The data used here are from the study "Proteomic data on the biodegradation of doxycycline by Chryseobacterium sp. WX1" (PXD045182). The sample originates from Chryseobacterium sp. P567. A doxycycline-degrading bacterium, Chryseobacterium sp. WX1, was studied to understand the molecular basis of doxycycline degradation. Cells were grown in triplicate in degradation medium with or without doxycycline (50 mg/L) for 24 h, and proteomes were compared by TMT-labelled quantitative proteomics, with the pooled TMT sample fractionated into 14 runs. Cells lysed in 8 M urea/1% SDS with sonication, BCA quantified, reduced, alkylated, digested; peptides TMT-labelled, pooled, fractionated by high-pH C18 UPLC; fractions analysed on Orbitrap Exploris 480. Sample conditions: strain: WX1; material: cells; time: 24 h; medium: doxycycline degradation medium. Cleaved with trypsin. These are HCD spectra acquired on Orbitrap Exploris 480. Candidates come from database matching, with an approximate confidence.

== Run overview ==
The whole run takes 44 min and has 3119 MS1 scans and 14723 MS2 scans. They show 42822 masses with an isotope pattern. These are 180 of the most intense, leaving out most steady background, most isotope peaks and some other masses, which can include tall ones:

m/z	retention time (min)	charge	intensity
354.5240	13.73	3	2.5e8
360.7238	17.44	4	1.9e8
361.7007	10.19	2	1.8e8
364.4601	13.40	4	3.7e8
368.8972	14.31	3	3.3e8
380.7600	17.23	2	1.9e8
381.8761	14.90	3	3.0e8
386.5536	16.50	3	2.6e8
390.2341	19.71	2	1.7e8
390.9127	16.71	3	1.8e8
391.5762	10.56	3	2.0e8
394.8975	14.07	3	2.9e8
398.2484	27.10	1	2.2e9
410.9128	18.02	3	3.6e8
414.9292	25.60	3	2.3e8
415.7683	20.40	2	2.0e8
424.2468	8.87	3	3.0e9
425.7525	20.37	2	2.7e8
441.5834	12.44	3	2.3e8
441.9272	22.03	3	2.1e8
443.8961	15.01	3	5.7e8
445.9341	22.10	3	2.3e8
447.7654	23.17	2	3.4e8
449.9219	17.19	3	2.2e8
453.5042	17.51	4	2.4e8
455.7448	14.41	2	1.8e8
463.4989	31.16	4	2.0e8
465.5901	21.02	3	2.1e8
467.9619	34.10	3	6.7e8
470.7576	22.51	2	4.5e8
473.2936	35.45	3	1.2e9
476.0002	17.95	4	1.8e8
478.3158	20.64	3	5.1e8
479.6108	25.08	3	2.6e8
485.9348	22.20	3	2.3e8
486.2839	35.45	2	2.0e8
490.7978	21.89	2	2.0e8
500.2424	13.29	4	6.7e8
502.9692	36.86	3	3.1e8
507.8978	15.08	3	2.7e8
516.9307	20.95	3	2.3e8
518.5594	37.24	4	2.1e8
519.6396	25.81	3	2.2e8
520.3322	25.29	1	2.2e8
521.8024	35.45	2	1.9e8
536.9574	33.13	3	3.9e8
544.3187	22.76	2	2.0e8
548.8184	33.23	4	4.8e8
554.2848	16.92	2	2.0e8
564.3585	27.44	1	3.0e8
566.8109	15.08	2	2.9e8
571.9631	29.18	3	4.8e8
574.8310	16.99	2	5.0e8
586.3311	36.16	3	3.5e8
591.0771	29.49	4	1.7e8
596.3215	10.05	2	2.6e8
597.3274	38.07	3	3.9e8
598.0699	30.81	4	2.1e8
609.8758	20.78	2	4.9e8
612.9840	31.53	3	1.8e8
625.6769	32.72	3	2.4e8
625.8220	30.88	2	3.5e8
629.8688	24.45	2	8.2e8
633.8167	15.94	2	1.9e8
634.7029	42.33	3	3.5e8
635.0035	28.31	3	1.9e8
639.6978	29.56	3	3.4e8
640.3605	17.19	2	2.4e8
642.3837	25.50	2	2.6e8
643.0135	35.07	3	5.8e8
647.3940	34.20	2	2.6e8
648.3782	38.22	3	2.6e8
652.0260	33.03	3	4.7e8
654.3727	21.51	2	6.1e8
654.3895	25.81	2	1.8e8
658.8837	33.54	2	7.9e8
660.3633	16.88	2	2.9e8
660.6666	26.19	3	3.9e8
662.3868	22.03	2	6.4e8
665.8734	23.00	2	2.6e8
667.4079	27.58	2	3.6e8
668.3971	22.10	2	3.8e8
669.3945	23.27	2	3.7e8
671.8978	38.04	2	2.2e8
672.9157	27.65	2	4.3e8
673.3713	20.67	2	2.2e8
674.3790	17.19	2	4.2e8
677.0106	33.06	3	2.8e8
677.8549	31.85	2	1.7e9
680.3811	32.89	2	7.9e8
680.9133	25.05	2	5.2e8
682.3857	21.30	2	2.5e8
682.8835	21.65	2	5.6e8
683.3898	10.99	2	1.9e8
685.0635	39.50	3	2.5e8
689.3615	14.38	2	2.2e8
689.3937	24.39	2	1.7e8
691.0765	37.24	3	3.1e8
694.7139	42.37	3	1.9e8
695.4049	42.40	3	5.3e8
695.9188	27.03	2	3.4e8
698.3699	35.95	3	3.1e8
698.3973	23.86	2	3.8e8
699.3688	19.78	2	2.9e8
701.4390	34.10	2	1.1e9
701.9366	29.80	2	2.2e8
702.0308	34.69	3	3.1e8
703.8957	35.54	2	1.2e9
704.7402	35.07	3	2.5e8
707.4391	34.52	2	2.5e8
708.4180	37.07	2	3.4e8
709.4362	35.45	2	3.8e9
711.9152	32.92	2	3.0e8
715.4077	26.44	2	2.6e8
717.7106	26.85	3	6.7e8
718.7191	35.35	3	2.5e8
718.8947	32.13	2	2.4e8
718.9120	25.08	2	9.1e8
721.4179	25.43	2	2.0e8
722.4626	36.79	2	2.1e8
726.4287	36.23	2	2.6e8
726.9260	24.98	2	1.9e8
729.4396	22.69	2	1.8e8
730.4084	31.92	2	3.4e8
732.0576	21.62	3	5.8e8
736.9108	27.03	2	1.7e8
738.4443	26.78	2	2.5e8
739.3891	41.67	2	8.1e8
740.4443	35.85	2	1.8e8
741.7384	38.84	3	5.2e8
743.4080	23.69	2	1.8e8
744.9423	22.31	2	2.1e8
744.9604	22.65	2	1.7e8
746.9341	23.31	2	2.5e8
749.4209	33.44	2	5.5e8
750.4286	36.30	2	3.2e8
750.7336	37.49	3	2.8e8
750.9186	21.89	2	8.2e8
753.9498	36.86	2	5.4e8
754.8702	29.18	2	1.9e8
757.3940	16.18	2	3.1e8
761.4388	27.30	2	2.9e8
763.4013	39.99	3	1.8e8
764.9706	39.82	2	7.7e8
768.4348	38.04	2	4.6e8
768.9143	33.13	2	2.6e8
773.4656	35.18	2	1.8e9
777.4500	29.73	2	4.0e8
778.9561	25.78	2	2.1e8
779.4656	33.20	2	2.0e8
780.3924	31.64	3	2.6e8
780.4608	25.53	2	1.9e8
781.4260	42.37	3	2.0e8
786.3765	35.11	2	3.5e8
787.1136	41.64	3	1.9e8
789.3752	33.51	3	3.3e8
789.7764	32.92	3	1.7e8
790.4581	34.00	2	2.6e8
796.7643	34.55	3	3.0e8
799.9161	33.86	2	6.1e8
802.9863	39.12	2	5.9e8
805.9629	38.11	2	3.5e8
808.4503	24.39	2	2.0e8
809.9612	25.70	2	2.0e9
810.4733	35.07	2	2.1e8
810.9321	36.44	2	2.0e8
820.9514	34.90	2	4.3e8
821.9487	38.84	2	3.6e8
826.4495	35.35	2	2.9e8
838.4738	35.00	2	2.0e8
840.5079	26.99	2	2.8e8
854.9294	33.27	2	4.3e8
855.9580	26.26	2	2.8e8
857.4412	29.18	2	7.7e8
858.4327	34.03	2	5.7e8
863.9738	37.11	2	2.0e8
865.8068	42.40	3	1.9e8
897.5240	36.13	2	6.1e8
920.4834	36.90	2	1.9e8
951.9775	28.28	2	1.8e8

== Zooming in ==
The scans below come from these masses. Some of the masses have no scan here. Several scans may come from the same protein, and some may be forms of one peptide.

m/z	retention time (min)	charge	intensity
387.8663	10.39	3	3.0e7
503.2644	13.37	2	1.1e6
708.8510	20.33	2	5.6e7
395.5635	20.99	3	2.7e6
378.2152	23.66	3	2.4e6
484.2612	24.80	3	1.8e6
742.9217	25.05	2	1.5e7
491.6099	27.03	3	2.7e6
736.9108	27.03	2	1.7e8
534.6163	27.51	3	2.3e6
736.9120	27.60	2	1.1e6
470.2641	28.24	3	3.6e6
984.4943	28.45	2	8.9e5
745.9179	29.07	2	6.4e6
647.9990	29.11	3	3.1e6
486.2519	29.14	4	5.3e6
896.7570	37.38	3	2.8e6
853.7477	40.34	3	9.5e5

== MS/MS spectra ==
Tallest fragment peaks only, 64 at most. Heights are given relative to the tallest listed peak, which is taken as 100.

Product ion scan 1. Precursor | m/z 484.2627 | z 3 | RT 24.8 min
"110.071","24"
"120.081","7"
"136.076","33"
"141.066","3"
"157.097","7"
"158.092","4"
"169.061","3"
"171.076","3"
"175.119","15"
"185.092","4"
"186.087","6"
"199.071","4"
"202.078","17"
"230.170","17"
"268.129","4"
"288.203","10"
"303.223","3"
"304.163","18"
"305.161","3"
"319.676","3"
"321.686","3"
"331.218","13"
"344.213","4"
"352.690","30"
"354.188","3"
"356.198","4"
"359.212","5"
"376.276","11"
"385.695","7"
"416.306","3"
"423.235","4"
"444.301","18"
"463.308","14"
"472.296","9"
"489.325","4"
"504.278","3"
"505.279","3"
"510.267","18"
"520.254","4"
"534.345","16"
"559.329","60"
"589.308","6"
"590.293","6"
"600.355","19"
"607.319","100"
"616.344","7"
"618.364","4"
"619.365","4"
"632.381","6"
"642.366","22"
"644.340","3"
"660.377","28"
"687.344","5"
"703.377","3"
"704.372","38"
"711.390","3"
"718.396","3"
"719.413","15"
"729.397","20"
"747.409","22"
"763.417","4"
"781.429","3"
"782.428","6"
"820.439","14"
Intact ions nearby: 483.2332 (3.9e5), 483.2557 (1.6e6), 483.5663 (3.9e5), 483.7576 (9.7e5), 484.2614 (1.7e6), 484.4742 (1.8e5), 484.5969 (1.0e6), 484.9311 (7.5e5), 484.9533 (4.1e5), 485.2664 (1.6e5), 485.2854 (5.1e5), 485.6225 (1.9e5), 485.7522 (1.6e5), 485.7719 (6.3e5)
Sequence: (tmt)-TLDTSPPSTFR [confident, 99%]
Protein: Uncharacterized protein (EU348_10445, A0A411DMI5, Chryseobacterium indologenes)
Peak assignments: 120.081 is immonium F, 157.097 is int(SP-28), 158.092 is y1-17, 175.119 is y1, 185.092 is int(SP), 230.170 is whole tag, 303.223 is a1, 304.163 is y5^2+, 305.161 is y2-17, 331.218 is b1, 352.690 is y6^2+, 416.306 is a2, 423.235 is y3, 444.301 is b2, 510.267 is y4, 559.329 is b3, 589.308 is y5-18, 590.293 is y5-17, 607.319 is y5, 632.381 is a4, 642.366 is b4-18, 660.377 is b4, 687.344 is y6-17, 704.372 is y6, 719.413 is a5, 729.397 is b5-18, 747.409 is b5

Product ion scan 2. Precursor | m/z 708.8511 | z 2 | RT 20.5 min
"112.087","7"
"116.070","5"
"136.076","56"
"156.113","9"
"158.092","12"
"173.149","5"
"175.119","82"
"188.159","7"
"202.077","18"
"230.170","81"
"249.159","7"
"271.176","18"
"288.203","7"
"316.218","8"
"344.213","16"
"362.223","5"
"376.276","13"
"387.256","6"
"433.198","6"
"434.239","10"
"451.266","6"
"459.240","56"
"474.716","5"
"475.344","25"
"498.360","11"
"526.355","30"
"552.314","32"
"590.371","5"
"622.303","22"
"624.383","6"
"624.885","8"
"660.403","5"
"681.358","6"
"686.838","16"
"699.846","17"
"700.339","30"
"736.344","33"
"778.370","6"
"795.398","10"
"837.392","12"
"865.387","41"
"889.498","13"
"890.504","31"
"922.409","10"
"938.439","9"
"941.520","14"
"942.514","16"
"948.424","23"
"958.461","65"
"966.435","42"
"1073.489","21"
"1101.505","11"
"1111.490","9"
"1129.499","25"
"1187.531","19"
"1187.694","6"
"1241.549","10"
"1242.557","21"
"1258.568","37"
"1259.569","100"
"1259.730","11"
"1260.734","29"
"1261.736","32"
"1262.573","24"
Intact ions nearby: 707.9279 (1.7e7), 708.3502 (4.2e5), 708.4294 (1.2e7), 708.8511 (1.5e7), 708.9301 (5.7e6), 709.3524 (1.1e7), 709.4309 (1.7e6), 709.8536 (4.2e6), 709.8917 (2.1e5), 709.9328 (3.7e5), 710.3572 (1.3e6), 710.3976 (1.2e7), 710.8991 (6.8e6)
Sequence: (tmt)-NDYNETYLR [confident, 99%]
Protein: Gliding motility lipoprotein GldJ (gldJ, A0AAD0YV76, Chryseobacterium indologenes)
Peak assignments: 112.087 is immonium R-17, 136.076 is immonium Y, 158.092 is y1-17, 175.119 is y1, 230.170 is whole tag, 271.176 is y2-17, 288.203 is y2, 316.218 is a1, 344.213 is b1, 434.239 is y3-17, 451.266 is y3, 459.240 is b2, 552.314 is y4, 622.303 is b3, 681.358 is y5, 699.846 is p-18^2+, 700.339 is p-17^2+, 736.344 is b4, 778.370 is y6-17, 795.398 is y6, 837.392 is a5, 865.387 is b5, 938.439 is a6, 948.424 is b6-18, 958.461 is y7, 966.435 is b6, 1073.489 is y8, 1101.505 is a7, 1111.490 is b7-18, 1129.499 is b7

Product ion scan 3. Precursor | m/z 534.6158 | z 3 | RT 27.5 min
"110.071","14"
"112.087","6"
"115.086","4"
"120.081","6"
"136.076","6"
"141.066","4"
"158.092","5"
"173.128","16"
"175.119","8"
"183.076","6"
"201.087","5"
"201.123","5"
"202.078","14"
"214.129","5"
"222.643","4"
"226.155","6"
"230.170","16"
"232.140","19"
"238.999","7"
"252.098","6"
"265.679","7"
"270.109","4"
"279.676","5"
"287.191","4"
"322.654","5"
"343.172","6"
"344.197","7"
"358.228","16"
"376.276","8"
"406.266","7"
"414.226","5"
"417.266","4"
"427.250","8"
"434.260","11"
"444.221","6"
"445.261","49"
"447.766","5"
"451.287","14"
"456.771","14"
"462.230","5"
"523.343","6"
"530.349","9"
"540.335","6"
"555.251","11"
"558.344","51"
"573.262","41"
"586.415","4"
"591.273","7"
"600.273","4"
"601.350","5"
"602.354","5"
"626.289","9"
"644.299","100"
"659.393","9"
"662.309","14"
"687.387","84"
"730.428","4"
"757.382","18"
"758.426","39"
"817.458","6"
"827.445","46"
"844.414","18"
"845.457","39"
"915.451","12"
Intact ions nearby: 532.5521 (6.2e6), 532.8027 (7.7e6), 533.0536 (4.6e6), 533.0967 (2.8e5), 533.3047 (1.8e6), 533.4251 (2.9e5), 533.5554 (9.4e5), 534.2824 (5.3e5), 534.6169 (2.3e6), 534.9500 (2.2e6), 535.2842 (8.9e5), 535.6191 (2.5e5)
Sequence: unknown

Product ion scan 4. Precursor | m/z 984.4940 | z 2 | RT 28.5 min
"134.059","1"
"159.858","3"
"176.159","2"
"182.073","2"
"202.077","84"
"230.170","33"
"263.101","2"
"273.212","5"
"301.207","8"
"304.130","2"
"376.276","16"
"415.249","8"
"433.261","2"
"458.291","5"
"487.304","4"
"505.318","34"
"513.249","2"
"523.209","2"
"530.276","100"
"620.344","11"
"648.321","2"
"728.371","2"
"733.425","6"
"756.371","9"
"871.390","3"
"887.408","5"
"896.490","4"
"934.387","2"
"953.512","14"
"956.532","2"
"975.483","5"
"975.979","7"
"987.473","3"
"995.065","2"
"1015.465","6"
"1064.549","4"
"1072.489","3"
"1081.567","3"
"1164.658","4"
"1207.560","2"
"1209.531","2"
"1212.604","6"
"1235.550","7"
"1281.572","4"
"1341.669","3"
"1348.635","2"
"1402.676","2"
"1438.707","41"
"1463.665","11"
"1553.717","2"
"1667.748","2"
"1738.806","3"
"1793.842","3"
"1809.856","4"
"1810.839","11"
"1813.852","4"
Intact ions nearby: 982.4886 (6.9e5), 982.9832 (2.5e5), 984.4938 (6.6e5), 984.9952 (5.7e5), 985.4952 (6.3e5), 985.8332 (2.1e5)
Sequence: (tmt)-ANDPEMQGYIN(deam)EK(tmt) [confident, 99%]
Protein: Gliding motility lipoprotein GldJ (gldJ, A0AAD0YV76, Chryseobacterium indologenes)
Peak assignments: 230.170 is whole tag, 273.212 is a1, 301.207 is b1, 376.276 is y1, 415.249 is b2, 487.304 is y2-18, 505.318 is y2, 513.249 is b3-17, 530.276 is b3, 620.344 is y3, 728.371 is a5, 733.425 is y4, 756.371 is b5, 887.408 is b6, 896.490 is y5, 953.512 is y6, 975.483 is p-18^2+, 975.979 is p-17^2+, 987.473 is a7, 1015.465 is b7, 1064.549 is y7-17, 1072.489 is b8, 1081.567 is y7, 1207.560 is a9, 1212.604 is y8, 1235.550 is b9, 1348.635 is b10, 1438.707 is y10, 1463.665 is b11, 1553.717 is y11

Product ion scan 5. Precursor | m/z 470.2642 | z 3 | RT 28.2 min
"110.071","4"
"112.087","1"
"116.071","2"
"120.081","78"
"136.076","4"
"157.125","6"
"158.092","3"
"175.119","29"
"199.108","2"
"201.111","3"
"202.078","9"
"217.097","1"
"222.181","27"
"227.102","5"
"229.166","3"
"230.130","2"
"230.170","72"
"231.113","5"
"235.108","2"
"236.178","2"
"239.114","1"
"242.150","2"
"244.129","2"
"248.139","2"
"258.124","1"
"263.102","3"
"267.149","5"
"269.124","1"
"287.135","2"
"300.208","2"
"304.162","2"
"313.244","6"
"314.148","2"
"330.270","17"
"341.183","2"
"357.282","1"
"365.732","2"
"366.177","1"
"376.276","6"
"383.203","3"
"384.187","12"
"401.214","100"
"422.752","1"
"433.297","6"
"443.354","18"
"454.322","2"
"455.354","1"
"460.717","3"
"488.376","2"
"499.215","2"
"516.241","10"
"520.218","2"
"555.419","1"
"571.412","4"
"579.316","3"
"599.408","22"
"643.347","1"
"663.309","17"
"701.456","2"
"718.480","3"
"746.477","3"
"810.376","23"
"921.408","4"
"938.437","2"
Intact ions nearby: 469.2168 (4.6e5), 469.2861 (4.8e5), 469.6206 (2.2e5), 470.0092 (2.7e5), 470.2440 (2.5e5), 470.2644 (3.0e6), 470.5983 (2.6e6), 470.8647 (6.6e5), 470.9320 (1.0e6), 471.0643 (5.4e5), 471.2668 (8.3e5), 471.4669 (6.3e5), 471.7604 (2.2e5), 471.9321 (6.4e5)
Sequence: (tmt)-KLQFFDPER [possible, 50%] / K(tmt)LQFFDPER [possible, 45%]
The site of the modification is ambiguous.
Protein: Glycine--tRNA ligase (glyQS, A0A411DRF4, Chryseobacterium indologenes)
Peak assignments under the best match: 112.087 is immonium R-17, 120.081 is immonium F, 158.092 is y1-17, 175.119 is y1, 199.108 is int(PE-28), 201.111 is y3^2+, 227.102 is int(PE), 230.170 is whole tag, 235.108 is int(FD-28), 236.178 is b2^2+, 242.150 is int(LQ), 263.102 is int(FD), 287.135 is y2-17, 300.208 is b3^2+, 304.162 is y2, 330.270 is a1, 383.203 is y3-18, 384.187 is y3-17, 401.214 is y3, 443.354 is a2, 454.322 is b2-17, 460.717 is y7-18^2+, 499.215 is y4-17, 516.241 is y4, 571.412 is a3, 599.408 is b3, 663.309 is y5, 718.480 is a4, 746.477 is b4, 810.376 is y6, 921.408 is y7-17, 938.437 is y7

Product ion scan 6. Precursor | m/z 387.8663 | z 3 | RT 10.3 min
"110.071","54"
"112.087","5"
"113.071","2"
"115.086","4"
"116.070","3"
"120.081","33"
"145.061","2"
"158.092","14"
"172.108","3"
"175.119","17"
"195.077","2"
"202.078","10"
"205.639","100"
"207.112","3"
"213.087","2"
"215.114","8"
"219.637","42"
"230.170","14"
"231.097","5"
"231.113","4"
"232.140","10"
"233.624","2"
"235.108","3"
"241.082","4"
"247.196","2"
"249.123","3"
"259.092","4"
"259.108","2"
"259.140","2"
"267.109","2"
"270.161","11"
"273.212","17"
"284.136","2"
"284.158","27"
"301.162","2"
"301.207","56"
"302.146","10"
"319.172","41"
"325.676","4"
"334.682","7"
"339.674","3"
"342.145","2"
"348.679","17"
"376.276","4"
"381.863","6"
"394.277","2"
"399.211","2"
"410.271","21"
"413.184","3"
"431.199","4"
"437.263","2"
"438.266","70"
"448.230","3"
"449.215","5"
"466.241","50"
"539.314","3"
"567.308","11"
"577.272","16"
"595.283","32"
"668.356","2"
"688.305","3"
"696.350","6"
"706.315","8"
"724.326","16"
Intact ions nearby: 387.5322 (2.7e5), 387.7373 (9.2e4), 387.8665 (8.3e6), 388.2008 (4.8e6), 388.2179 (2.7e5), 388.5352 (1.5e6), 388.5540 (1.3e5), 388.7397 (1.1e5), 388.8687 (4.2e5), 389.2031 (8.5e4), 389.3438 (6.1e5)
Sequence: (tmt)-AHEEFSGR [confident, 99%]
Protein: Glycine--tRNA ligase (glyQS, A0A411DRF4, Chryseobacterium indologenes)
Peak assignments: 110.071 is immonium H, 112.087 is immonium R-17, 120.081 is immonium F, 145.061 is int(SG), 158.092 is y1-17, 175.119 is y1, 207.112 is int(FS-28), 215.114 is y2-17, 219.637 is b2^2+, 230.170 is whole tag, 231.097 is int(EE-28), 232.140 is y2, 233.624 is y4^2+, 235.108 is int(FS), 241.082 is int(EE-18), 259.092 is int(EE), 267.109 is int(HE), 273.212 is a1, 284.158 is b3^2+, 301.162 is y3-18, 301.207 is b1, 302.146 is y3-17, 319.172 is y3, 339.674 is b4-18^2+, 348.679 is b4^2+, 381.863 is p-18^3+, 410.271 is a2, 431.199 is y7^2+, 438.266 is b2, 448.230 is y4-18, 449.215 is y4-17, 466.241 is y4, 539.314 is a3, 567.308 is b3, 577.272 is y5-18, 595.283 is y5, 668.356 is a4, 696.350 is b4, 706.315 is y6-18, 724.326 is y6

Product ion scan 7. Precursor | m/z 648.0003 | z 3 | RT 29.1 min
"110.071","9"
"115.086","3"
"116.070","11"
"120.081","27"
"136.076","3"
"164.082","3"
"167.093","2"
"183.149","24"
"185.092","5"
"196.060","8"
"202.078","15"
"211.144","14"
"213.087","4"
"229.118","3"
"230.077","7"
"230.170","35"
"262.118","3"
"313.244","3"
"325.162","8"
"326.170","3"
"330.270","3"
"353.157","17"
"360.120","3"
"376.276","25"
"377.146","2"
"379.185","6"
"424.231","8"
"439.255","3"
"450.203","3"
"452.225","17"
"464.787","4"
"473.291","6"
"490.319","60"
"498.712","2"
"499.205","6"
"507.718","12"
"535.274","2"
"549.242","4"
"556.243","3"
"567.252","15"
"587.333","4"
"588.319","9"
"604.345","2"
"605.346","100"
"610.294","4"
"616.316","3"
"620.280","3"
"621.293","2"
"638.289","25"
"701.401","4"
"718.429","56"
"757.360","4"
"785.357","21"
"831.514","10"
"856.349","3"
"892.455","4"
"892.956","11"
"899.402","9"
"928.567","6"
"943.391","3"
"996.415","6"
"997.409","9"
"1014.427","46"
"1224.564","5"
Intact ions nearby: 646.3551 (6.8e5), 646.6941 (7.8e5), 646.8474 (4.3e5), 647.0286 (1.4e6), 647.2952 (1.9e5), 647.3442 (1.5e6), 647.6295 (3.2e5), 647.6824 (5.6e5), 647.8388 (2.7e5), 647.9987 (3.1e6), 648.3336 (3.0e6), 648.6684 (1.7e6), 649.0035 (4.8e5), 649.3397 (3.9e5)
Sequence: ASGHVDAFNDPLIDNK(tmt) [confident, 99%]
Protein: Glycine--tRNA ligase (glyQS, A0A411DRF4, Chryseobacterium indologenes)
Peak assignments: 110.071 is immonium H, 120.081 is immonium F, 183.149 is int(PL-28), 185.092 is int(DP-28), 211.144 is int(PL), 213.087 is int(DP), 229.118 is int(ID), 230.077 is int(ND), 230.170 is whole tag, 262.118 is int(FN), 325.162 is a4, 326.170 is int(DPL), 353.157 is b4, 376.276 is y1, 377.146 is int(FND), 424.231 is a5, 439.255 is int(DPLI), 450.203 is b9^2+, 452.225 is b5, 464.787 is y6^2+, 473.291 is y2-17, 490.319 is y2, 498.712 is b10-18^2+, 499.205 is b10-17^2+, 507.718 is b10^2+, 549.242 is b6-18, 556.243 is b11^2+, 567.252 is b6, 587.333 is y3-18, 588.319 is y3-17, 605.346 is y3, 610.294 is a7, 620.280 is b7-18, 638.289 is b7, 701.401 is y4-17, 718.429 is y4, 757.360 is a8, 785.357 is b8, 831.514 is y5, 892.455 is y14^2+, 899.402 is b9, 928.567 is y6, 996.415 is b10-18, 997.409 is b10-17, 1014.427 is b10, 1224.564 is b12

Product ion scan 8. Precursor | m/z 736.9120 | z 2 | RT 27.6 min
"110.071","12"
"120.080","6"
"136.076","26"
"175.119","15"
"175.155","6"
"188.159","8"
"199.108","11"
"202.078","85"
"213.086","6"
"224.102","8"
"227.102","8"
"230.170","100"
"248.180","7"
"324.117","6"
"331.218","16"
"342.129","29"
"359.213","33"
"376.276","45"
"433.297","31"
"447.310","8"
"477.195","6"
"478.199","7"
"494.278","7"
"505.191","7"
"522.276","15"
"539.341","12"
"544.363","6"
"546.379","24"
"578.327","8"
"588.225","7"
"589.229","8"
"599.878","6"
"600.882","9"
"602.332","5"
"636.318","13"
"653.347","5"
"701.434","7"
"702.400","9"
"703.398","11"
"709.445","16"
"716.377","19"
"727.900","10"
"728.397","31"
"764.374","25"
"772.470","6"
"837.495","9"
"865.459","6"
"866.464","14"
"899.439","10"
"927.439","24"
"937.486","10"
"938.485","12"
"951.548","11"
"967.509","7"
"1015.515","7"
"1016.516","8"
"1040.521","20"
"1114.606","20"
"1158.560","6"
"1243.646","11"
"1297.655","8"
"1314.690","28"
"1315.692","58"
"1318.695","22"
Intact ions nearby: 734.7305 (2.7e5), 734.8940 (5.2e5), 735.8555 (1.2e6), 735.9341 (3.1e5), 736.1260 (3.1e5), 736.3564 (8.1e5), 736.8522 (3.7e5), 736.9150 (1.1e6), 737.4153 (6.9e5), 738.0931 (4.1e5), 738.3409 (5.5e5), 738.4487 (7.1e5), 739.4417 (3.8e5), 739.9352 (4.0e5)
Sequence: (tmt)-EYNQYLGK(tmt) [confident, 99%]
Protein: Gliding motility lipoprotein GldJ (gldJ, A0AAD0YV76, Chryseobacterium indologenes)
Peak assignments: 136.076 is immonium Y, 230.170 is whole tag, 331.218 is a1, 359.213 is b1, 376.276 is y1, 433.297 is y2, 494.278 is a2, 522.276 is b2, 546.379 is y3, 636.318 is b3, 709.445 is y4, 727.900 is p-18^2+, 728.397 is p-17^2+, 764.374 is b4, 837.495 is y5, 899.439 is a5, 927.439 is b5, 951.548 is y6, 1040.521 is b6, 1114.606 is y7

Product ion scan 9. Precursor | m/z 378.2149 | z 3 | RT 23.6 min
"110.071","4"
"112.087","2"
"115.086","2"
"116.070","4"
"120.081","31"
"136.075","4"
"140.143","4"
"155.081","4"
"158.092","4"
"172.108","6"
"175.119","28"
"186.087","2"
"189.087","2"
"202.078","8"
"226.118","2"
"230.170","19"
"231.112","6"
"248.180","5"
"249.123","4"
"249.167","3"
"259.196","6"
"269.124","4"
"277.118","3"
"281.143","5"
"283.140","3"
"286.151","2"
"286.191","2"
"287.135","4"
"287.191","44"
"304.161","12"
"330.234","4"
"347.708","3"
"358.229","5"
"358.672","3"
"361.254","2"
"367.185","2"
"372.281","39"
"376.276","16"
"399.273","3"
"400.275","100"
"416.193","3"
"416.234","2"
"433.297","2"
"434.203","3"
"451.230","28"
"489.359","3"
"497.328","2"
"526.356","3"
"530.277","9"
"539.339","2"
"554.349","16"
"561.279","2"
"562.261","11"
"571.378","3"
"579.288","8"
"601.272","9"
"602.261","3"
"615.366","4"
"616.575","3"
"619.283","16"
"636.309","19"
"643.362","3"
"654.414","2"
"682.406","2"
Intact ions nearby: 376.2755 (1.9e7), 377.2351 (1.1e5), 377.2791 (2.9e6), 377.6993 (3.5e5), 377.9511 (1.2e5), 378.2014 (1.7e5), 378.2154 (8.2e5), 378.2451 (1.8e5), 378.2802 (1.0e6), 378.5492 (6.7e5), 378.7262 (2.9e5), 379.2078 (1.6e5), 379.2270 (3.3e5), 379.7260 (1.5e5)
Sequence: (tmt)-GLPGQFER [confident, 99%]
Protein: Gliding motility lipoprotein GldJ (gldJ, A0AAD0YV76, Chryseobacterium indologenes)
Peak assignments: 112.087 is immonium R-17, 120.081 is immonium F, 155.081 is int(PG), 158.092 is y1-17, 175.119 is y1, 186.087 is int(GQ), 226.118 is y3^2+, 230.170 is whole tag, 249.123 is int(FE-28), 259.196 is a1, 277.118 is int(FE), 281.143 is y4-18^2+, 283.140 is int(PGQ), 286.151 is y2-18, 287.135 is y2-17, 287.191 is b1, 304.161 is y2, 358.672 is y6-17^2+, 367.185 is y6^2+, 372.281 is a2, 400.275 is b2, 434.203 is y3-17, 451.230 is y3, 497.328 is b3, 526.356 is a4, 554.349 is b4, 561.279 is y4-18, 562.261 is y4-17, 579.288 is y4, 619.283 is y5-17, 636.309 is y5, 654.414 is a5, 682.406 is b5

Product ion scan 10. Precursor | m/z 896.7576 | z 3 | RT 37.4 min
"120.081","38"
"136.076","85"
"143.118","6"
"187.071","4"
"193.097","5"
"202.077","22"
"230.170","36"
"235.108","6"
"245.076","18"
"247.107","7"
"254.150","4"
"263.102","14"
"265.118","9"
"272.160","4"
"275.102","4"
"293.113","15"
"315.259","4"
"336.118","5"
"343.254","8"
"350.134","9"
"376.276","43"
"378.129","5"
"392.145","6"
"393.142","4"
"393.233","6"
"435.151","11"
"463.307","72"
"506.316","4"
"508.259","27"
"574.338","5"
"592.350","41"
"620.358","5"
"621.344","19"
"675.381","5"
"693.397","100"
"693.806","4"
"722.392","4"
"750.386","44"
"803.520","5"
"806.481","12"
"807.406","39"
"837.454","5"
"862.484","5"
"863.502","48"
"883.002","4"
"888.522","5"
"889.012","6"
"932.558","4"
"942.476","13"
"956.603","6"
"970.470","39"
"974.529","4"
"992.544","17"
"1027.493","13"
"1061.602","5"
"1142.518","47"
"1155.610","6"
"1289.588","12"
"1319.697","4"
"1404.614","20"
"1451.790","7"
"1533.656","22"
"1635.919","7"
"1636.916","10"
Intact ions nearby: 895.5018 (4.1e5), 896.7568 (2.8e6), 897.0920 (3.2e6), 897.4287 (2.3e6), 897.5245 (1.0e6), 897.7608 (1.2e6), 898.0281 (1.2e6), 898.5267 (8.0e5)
Sequence: (tmt)-YDIEGYGDFDEYEGITESK(tmt) [confident, 99%]
Protein: M23ase beta-sheet core domain-containing protein (EU348_16550, A0A411DQR3, Chryseobacterium indologenes)
Peak assignments: 120.081 is immonium F, 136.076 is immonium Y, 187.071 is int(EG), 230.170 is whole tag, 235.108 is int(DF-28), 245.076 is int(DE), 254.150 is int(GIT-18), 263.102 is int(DF), 265.118 is int(EY-28), 272.160 is int(GIT), 275.102 is int(EY-18), 293.113 is int(EY), 336.118 is int(YGD), 350.134 is int(EGY), 376.276 is y1, 378.129 is int(DFD), 392.145 is int(FDE), 393.142 is int(GYGD), 393.233 is b1, 435.151 is int(GDFD), 463.307 is y2, 508.259 is b2, 574.338 is y3-18, 592.350 is y3, 621.344 is b3, 675.381 is y4-18, 693.397 is y4, 722.392 is a4, 750.386 is b4, 806.481 is y5, 807.406 is b5, 863.502 is y6, 942.476 is a6, 970.470 is b6, 974.529 is y7-18, 992.544 is y7, 1027.493 is b7, 1142.518 is b8, 1155.610 is y8, 1289.588 is b9, 1404.614 is b10, 1533.656 is b11
Likely interfering peptide: (tmt)-IYNLEEGSALVK(tmt) [z=2] - 506.316 is b2, 620.358 is b3, 803.520 is y6, 862.484 is b5, 932.558 is y7, 1061.602 is y8, 1319.697 is b10, 1451.790 is y11

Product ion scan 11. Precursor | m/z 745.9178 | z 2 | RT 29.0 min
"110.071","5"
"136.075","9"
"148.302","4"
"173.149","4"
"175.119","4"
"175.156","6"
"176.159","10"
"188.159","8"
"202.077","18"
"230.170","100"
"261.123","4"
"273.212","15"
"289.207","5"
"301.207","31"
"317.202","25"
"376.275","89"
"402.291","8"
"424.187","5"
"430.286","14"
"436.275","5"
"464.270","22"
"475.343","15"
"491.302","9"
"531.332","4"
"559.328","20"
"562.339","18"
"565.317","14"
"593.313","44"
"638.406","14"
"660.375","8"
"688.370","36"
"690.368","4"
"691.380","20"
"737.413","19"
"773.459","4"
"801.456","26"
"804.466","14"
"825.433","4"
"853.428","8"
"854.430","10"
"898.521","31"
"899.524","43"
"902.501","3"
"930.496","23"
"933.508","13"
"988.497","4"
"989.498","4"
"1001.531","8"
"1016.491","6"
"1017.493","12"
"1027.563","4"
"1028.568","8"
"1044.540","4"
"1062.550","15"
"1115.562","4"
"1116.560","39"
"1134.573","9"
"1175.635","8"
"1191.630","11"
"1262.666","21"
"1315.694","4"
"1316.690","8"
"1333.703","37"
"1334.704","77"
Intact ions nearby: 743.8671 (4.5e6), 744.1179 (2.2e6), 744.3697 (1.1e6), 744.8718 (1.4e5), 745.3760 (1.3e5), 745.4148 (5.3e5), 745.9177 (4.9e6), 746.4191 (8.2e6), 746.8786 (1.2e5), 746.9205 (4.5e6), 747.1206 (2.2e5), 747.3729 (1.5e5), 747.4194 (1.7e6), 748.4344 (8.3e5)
Sequence: (tmt)-AYEPYYVK(tmt) [confident, 99%]
Protein: M23ase beta-sheet core domain-containing protein (EU348_16550, A0A411DQR3, Chryseobacterium indologenes)
Peak assignments: 136.075 is immonium Y, 230.170 is whole tag, 273.212 is a1, 301.207 is b1, 376.275 is y1, 424.187 is int(PYY), 436.275 is a2, 464.270 is b2, 475.343 is y2, 565.317 is a3, 593.313 is b3, 638.406 is y3, 690.368 is b4, 825.433 is a5, 853.428 is b5, 898.521 is y5, 988.497 is a6, 989.498 is a6 iso1, 1016.491 is b6, 1027.563 is y6, 1115.562 is b7

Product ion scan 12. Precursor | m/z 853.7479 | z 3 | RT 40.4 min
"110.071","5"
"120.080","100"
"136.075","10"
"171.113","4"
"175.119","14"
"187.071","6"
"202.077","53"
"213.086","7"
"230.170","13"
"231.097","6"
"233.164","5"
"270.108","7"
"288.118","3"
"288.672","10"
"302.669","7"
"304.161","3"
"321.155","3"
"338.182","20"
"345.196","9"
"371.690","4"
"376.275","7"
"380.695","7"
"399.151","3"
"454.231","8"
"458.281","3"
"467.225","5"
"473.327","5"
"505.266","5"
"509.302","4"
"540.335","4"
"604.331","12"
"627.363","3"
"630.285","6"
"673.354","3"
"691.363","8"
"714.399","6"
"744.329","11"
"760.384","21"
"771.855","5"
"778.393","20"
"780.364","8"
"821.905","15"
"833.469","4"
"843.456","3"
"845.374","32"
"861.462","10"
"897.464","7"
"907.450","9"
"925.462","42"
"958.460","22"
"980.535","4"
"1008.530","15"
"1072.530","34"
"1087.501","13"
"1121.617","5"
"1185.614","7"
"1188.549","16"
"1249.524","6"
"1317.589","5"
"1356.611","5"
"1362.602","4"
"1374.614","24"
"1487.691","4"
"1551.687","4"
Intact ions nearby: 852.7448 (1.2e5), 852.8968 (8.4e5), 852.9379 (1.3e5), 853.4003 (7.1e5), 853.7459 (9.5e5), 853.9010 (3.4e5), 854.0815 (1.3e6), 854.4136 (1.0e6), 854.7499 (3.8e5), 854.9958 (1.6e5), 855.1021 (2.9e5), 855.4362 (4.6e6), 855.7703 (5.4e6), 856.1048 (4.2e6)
Sequence: (tmt)-M(ox)QVSSFFIGETEITNYEYR [confident, 99%]
Protein: Gliding motility lipoprotein GldJ (gldJ, A0AAD0YV76, Chryseobacterium indologenes)
Peak assignments: 120.080 is immonium F, 136.075 is immonium Y, 171.113 is int(IG), 175.119 is y1, 187.071 is int(GE), 213.086 is int(ET-18), 230.170 is whole tag, 231.097 is int(ET), 270.108 is int(GET-18), 288.118 is int(GET), 321.155 is y2-17, 338.182 is y2, 467.225 is y3, 505.266 is b2, 540.335 is b3-64, 604.331 is b3, 627.363 is b4-64, 630.285 is y4, 673.354 is b4-18, 691.363 is b4, 714.399 is b5-64, 744.329 is y5, 760.384 is b5-18, 778.393 is b5, 845.374 is y6, 861.462 is b6-64, 897.464 is a6, 907.450 is b6-18, 925.462 is b6, 958.460 is y7, 1008.530 is b7-64, 1072.530 is b7, 1087.501 is y8, 1121.617 is b8-64, 1185.614 is b8, 1188.549 is y9, 1317.589 is y10, 1356.611 is y11-18, 1374.614 is y11, 1487.691 is y12

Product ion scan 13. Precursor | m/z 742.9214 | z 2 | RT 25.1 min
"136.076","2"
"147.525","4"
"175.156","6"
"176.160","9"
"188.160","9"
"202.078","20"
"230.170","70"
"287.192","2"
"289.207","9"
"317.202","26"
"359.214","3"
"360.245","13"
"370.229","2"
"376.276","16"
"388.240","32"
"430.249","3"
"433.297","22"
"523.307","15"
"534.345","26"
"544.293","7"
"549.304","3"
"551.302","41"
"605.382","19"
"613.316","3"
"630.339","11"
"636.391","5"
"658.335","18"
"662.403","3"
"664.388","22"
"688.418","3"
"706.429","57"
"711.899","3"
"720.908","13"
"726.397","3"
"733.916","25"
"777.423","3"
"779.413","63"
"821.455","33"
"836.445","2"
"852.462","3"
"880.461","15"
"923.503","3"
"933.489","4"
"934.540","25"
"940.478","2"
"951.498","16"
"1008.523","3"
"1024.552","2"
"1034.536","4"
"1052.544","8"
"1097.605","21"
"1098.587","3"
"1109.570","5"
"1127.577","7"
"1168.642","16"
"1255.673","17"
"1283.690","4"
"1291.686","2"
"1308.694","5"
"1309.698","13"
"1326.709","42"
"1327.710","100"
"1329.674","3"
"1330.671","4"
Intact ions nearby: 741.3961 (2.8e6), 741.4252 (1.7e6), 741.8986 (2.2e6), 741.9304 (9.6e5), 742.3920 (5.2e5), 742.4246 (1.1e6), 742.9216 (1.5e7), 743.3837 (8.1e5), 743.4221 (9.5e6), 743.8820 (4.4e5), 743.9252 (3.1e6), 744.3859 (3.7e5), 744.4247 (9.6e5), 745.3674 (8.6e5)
Sequence: (tmt)-SAYLDTATGK(tmt) [confident, 99%]
Protein: Uncharacterized protein (EU348_10445, A0A411DMI5, Chryseobacterium indologenes)
Peak assignments: 136.076 is immonium Y, 230.170 is whole tag, 289.207 is a1, 317.202 is b1, 360.245 is a2, 370.229 is b2-18, 376.276 is y1, 388.240 is b2, 433.297 is y2, 523.307 is a3, 534.345 is y3, 549.304 is y8^2+, 551.302 is b3, 605.382 is y4, 636.391 is a4, 664.388 is b4, 688.418 is y5-18, 706.429 is y5, 733.916 is p-18^2+, 779.413 is b5, 821.455 is y6, 852.462 is a6, 880.461 is b6, 923.503 is a7, 933.489 is b7-18, 934.540 is y7, 951.498 is b7, 1024.552 is a8, 1034.536 is b8-18, 1052.544 is b8, 1097.605 is y8, 1109.570 is b9, 1168.642 is y9

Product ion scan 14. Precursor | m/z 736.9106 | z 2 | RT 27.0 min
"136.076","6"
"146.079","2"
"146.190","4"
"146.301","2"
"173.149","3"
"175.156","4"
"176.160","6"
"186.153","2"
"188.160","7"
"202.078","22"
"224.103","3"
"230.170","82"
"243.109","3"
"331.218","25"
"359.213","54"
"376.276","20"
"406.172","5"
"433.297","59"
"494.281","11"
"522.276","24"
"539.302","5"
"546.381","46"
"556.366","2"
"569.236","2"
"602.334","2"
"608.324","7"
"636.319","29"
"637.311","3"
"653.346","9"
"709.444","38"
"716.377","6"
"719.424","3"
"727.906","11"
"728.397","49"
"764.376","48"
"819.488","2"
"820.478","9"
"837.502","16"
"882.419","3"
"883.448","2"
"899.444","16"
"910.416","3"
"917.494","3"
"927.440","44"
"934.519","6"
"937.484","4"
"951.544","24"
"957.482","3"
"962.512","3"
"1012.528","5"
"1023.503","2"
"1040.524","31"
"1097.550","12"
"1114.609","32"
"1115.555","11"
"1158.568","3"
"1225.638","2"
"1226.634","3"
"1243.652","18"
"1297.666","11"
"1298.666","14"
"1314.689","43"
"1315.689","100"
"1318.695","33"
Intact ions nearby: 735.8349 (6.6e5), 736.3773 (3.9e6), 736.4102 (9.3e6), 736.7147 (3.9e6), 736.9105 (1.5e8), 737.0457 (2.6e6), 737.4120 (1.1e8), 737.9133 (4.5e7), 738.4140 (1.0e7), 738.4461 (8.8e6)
The same precursor as scan 8. The peaks in common include scan 8's b6, y1, y2, y3, y4, y5, y6 and y7.
Sequence: (tmt)-EYNQYLGK(tmt) [confident, 99%]
Protein: Gliding motility lipoprotein GldJ (gldJ, A0AAD0YV76, Chryseobacterium indologenes)
Peak assignments: 136.076 is immonium Y, 230.170 is whole tag, 243.109 is int(NQ), 331.218 is a1, 359.213 is b1, 376.276 is y1, 406.172 is int(YNQ), 433.297 is y2, 494.281 is a2, 522.276 is b2, 546.381 is y3, 569.236 is int(YNQY), 608.324 is a3, 636.319 is b3, 709.444 is y4, 727.906 is p-18^2+, 728.397 is p-17^2+, 764.376 is b4, 820.478 is y5-17, 837.502 is y5, 899.444 is a5, 910.416 is b5-17, 927.440 is b5, 934.519 is y6-17, 951.544 is y6, 1012.528 is a6, 1023.503 is b6-17, 1040.524 is b6, 1097.550 is b7, 1114.609 is y7

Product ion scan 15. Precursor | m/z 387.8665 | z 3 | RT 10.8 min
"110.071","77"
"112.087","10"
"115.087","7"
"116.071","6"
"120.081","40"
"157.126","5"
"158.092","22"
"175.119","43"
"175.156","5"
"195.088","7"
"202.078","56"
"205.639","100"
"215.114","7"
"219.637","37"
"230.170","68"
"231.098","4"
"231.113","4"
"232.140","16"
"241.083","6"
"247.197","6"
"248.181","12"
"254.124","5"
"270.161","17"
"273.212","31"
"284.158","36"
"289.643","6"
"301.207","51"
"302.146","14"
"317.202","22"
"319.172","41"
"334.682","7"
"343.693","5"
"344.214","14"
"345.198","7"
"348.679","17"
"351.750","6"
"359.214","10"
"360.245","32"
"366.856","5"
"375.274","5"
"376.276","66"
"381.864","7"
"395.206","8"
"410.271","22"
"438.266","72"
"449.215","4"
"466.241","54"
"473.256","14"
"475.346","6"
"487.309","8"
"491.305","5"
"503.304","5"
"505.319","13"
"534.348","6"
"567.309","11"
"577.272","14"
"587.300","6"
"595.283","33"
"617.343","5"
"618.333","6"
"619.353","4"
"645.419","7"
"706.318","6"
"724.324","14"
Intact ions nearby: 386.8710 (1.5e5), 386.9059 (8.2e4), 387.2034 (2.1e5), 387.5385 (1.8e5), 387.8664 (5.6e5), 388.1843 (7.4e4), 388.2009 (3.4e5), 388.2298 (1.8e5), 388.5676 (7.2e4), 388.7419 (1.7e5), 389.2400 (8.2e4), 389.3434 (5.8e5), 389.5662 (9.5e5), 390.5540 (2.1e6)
Same precursor as scan 6. The peaks in common include that scan's b3^2+, b4^2+, y1, y2, y3, y4, y5 and y6.
Sequence: (tmt)-AHEEFSGR [confident, 99%]
Protein: Glycine--tRNA ligase (glyQS, A0A411DRF4, Chryseobacterium indologenes)
Peak assignments: 110.071 is immonium H, 112.087 is immonium R-17, 120.081 is immonium F, 158.092 is y1-17, 175.119 is y1, 215.114 is y2-17, 219.637 is b2^2+, 230.170 is whole tag, 232.140 is y2, 273.212 is a1, 284.158 is b3^2+, 301.207 is b1, 302.146 is y3-17, 319.172 is y3, 348.679 is b4^2+, 381.864 is p-18^3+, 410.271 is a2, 438.266 is b2, 449.215 is y4-17, 466.241 is y4, 567.309 is b3, 577.272 is y5-18, 595.283 is y5, 706.318 is y6-18, 724.324 is y6

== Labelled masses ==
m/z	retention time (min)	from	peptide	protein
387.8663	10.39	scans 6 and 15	(tmt)-AHEEFSGR	glyQS
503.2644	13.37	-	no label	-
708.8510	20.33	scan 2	(tmt)-NDYNETYLR	gldJ
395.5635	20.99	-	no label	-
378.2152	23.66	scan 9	(tmt)-GLPGQFER	gldJ
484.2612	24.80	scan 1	(tmt)-TLDTSPPSTFR	Uncharacterized protein (A0A411DMI5)
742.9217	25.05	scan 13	(tmt)-SAYLDTATGK(tmt)	Uncharacterized protein (A0A411DMI5)
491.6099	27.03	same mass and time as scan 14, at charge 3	(tmt)-EYNQYLGK(tmt)	gldJ
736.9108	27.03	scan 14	(tmt)-EYNQYLGK(tmt)	gldJ
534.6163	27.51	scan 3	no label	-
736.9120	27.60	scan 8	(tmt)-EYNQYLGK(tmt)	gldJ
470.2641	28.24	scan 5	(tmt)-KLQFFDPER (site uncertain)	glyQS
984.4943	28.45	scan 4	(tmt)-ANDPEMQGYIN(deam)EK(tmt)	gldJ
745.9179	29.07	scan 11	(tmt)-AYEPYYVK(tmt)	M23ase beta-sheet core domain-containing protein (A0A411DQR3)
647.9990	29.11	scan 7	ASGHVDAFNDPLIDNK(tmt)	glyQS
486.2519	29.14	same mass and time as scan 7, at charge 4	ASGHVDAFNDPLIDNK(tmt)	glyQS
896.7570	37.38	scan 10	(tmt)-YDIEGYGDFDEYEGITESK(tmt)	M23ase beta-sheet core domain-containing protein (A0A411DQR3)
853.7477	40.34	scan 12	(tmt)-M(ox)QVSSFFIGETEITNYEYR	gldJ

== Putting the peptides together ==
- Scans 1 and 13: 2 peptides of Uncharacterized protein (EU348_10445, A0A411DMI5, Chryseobacterium indologenes). These scans cover residues 233-242 and 326-336 of its 497 residues.
- Scans 2, 4, 8, 9, 12 and 14: 5 peptides of Gliding motility lipoprotein GldJ (gldJ, A0AAD0YV76, Chryseobacterium indologenes). These scans cover residues 92-110, 148-156, 219-231, 281-288 and 411-418 of its 533 residues.
- Scans 5, 6, 7 and 15: 3 peptides of Glycine--tRNA ligase (glyQS, A0A411DRF4, Chryseobacterium indologenes). These scans cover residues 79-94 and 346-362 of its 513 residues.
- Scans 10 and 11: 2 peptides of M23ase beta-sheet core domain-containing protein (EU348_16550, A0A411DQR3, Chryseobacterium indologenes). These scans cover residues 794-801 and 811-829 of its 920 residues.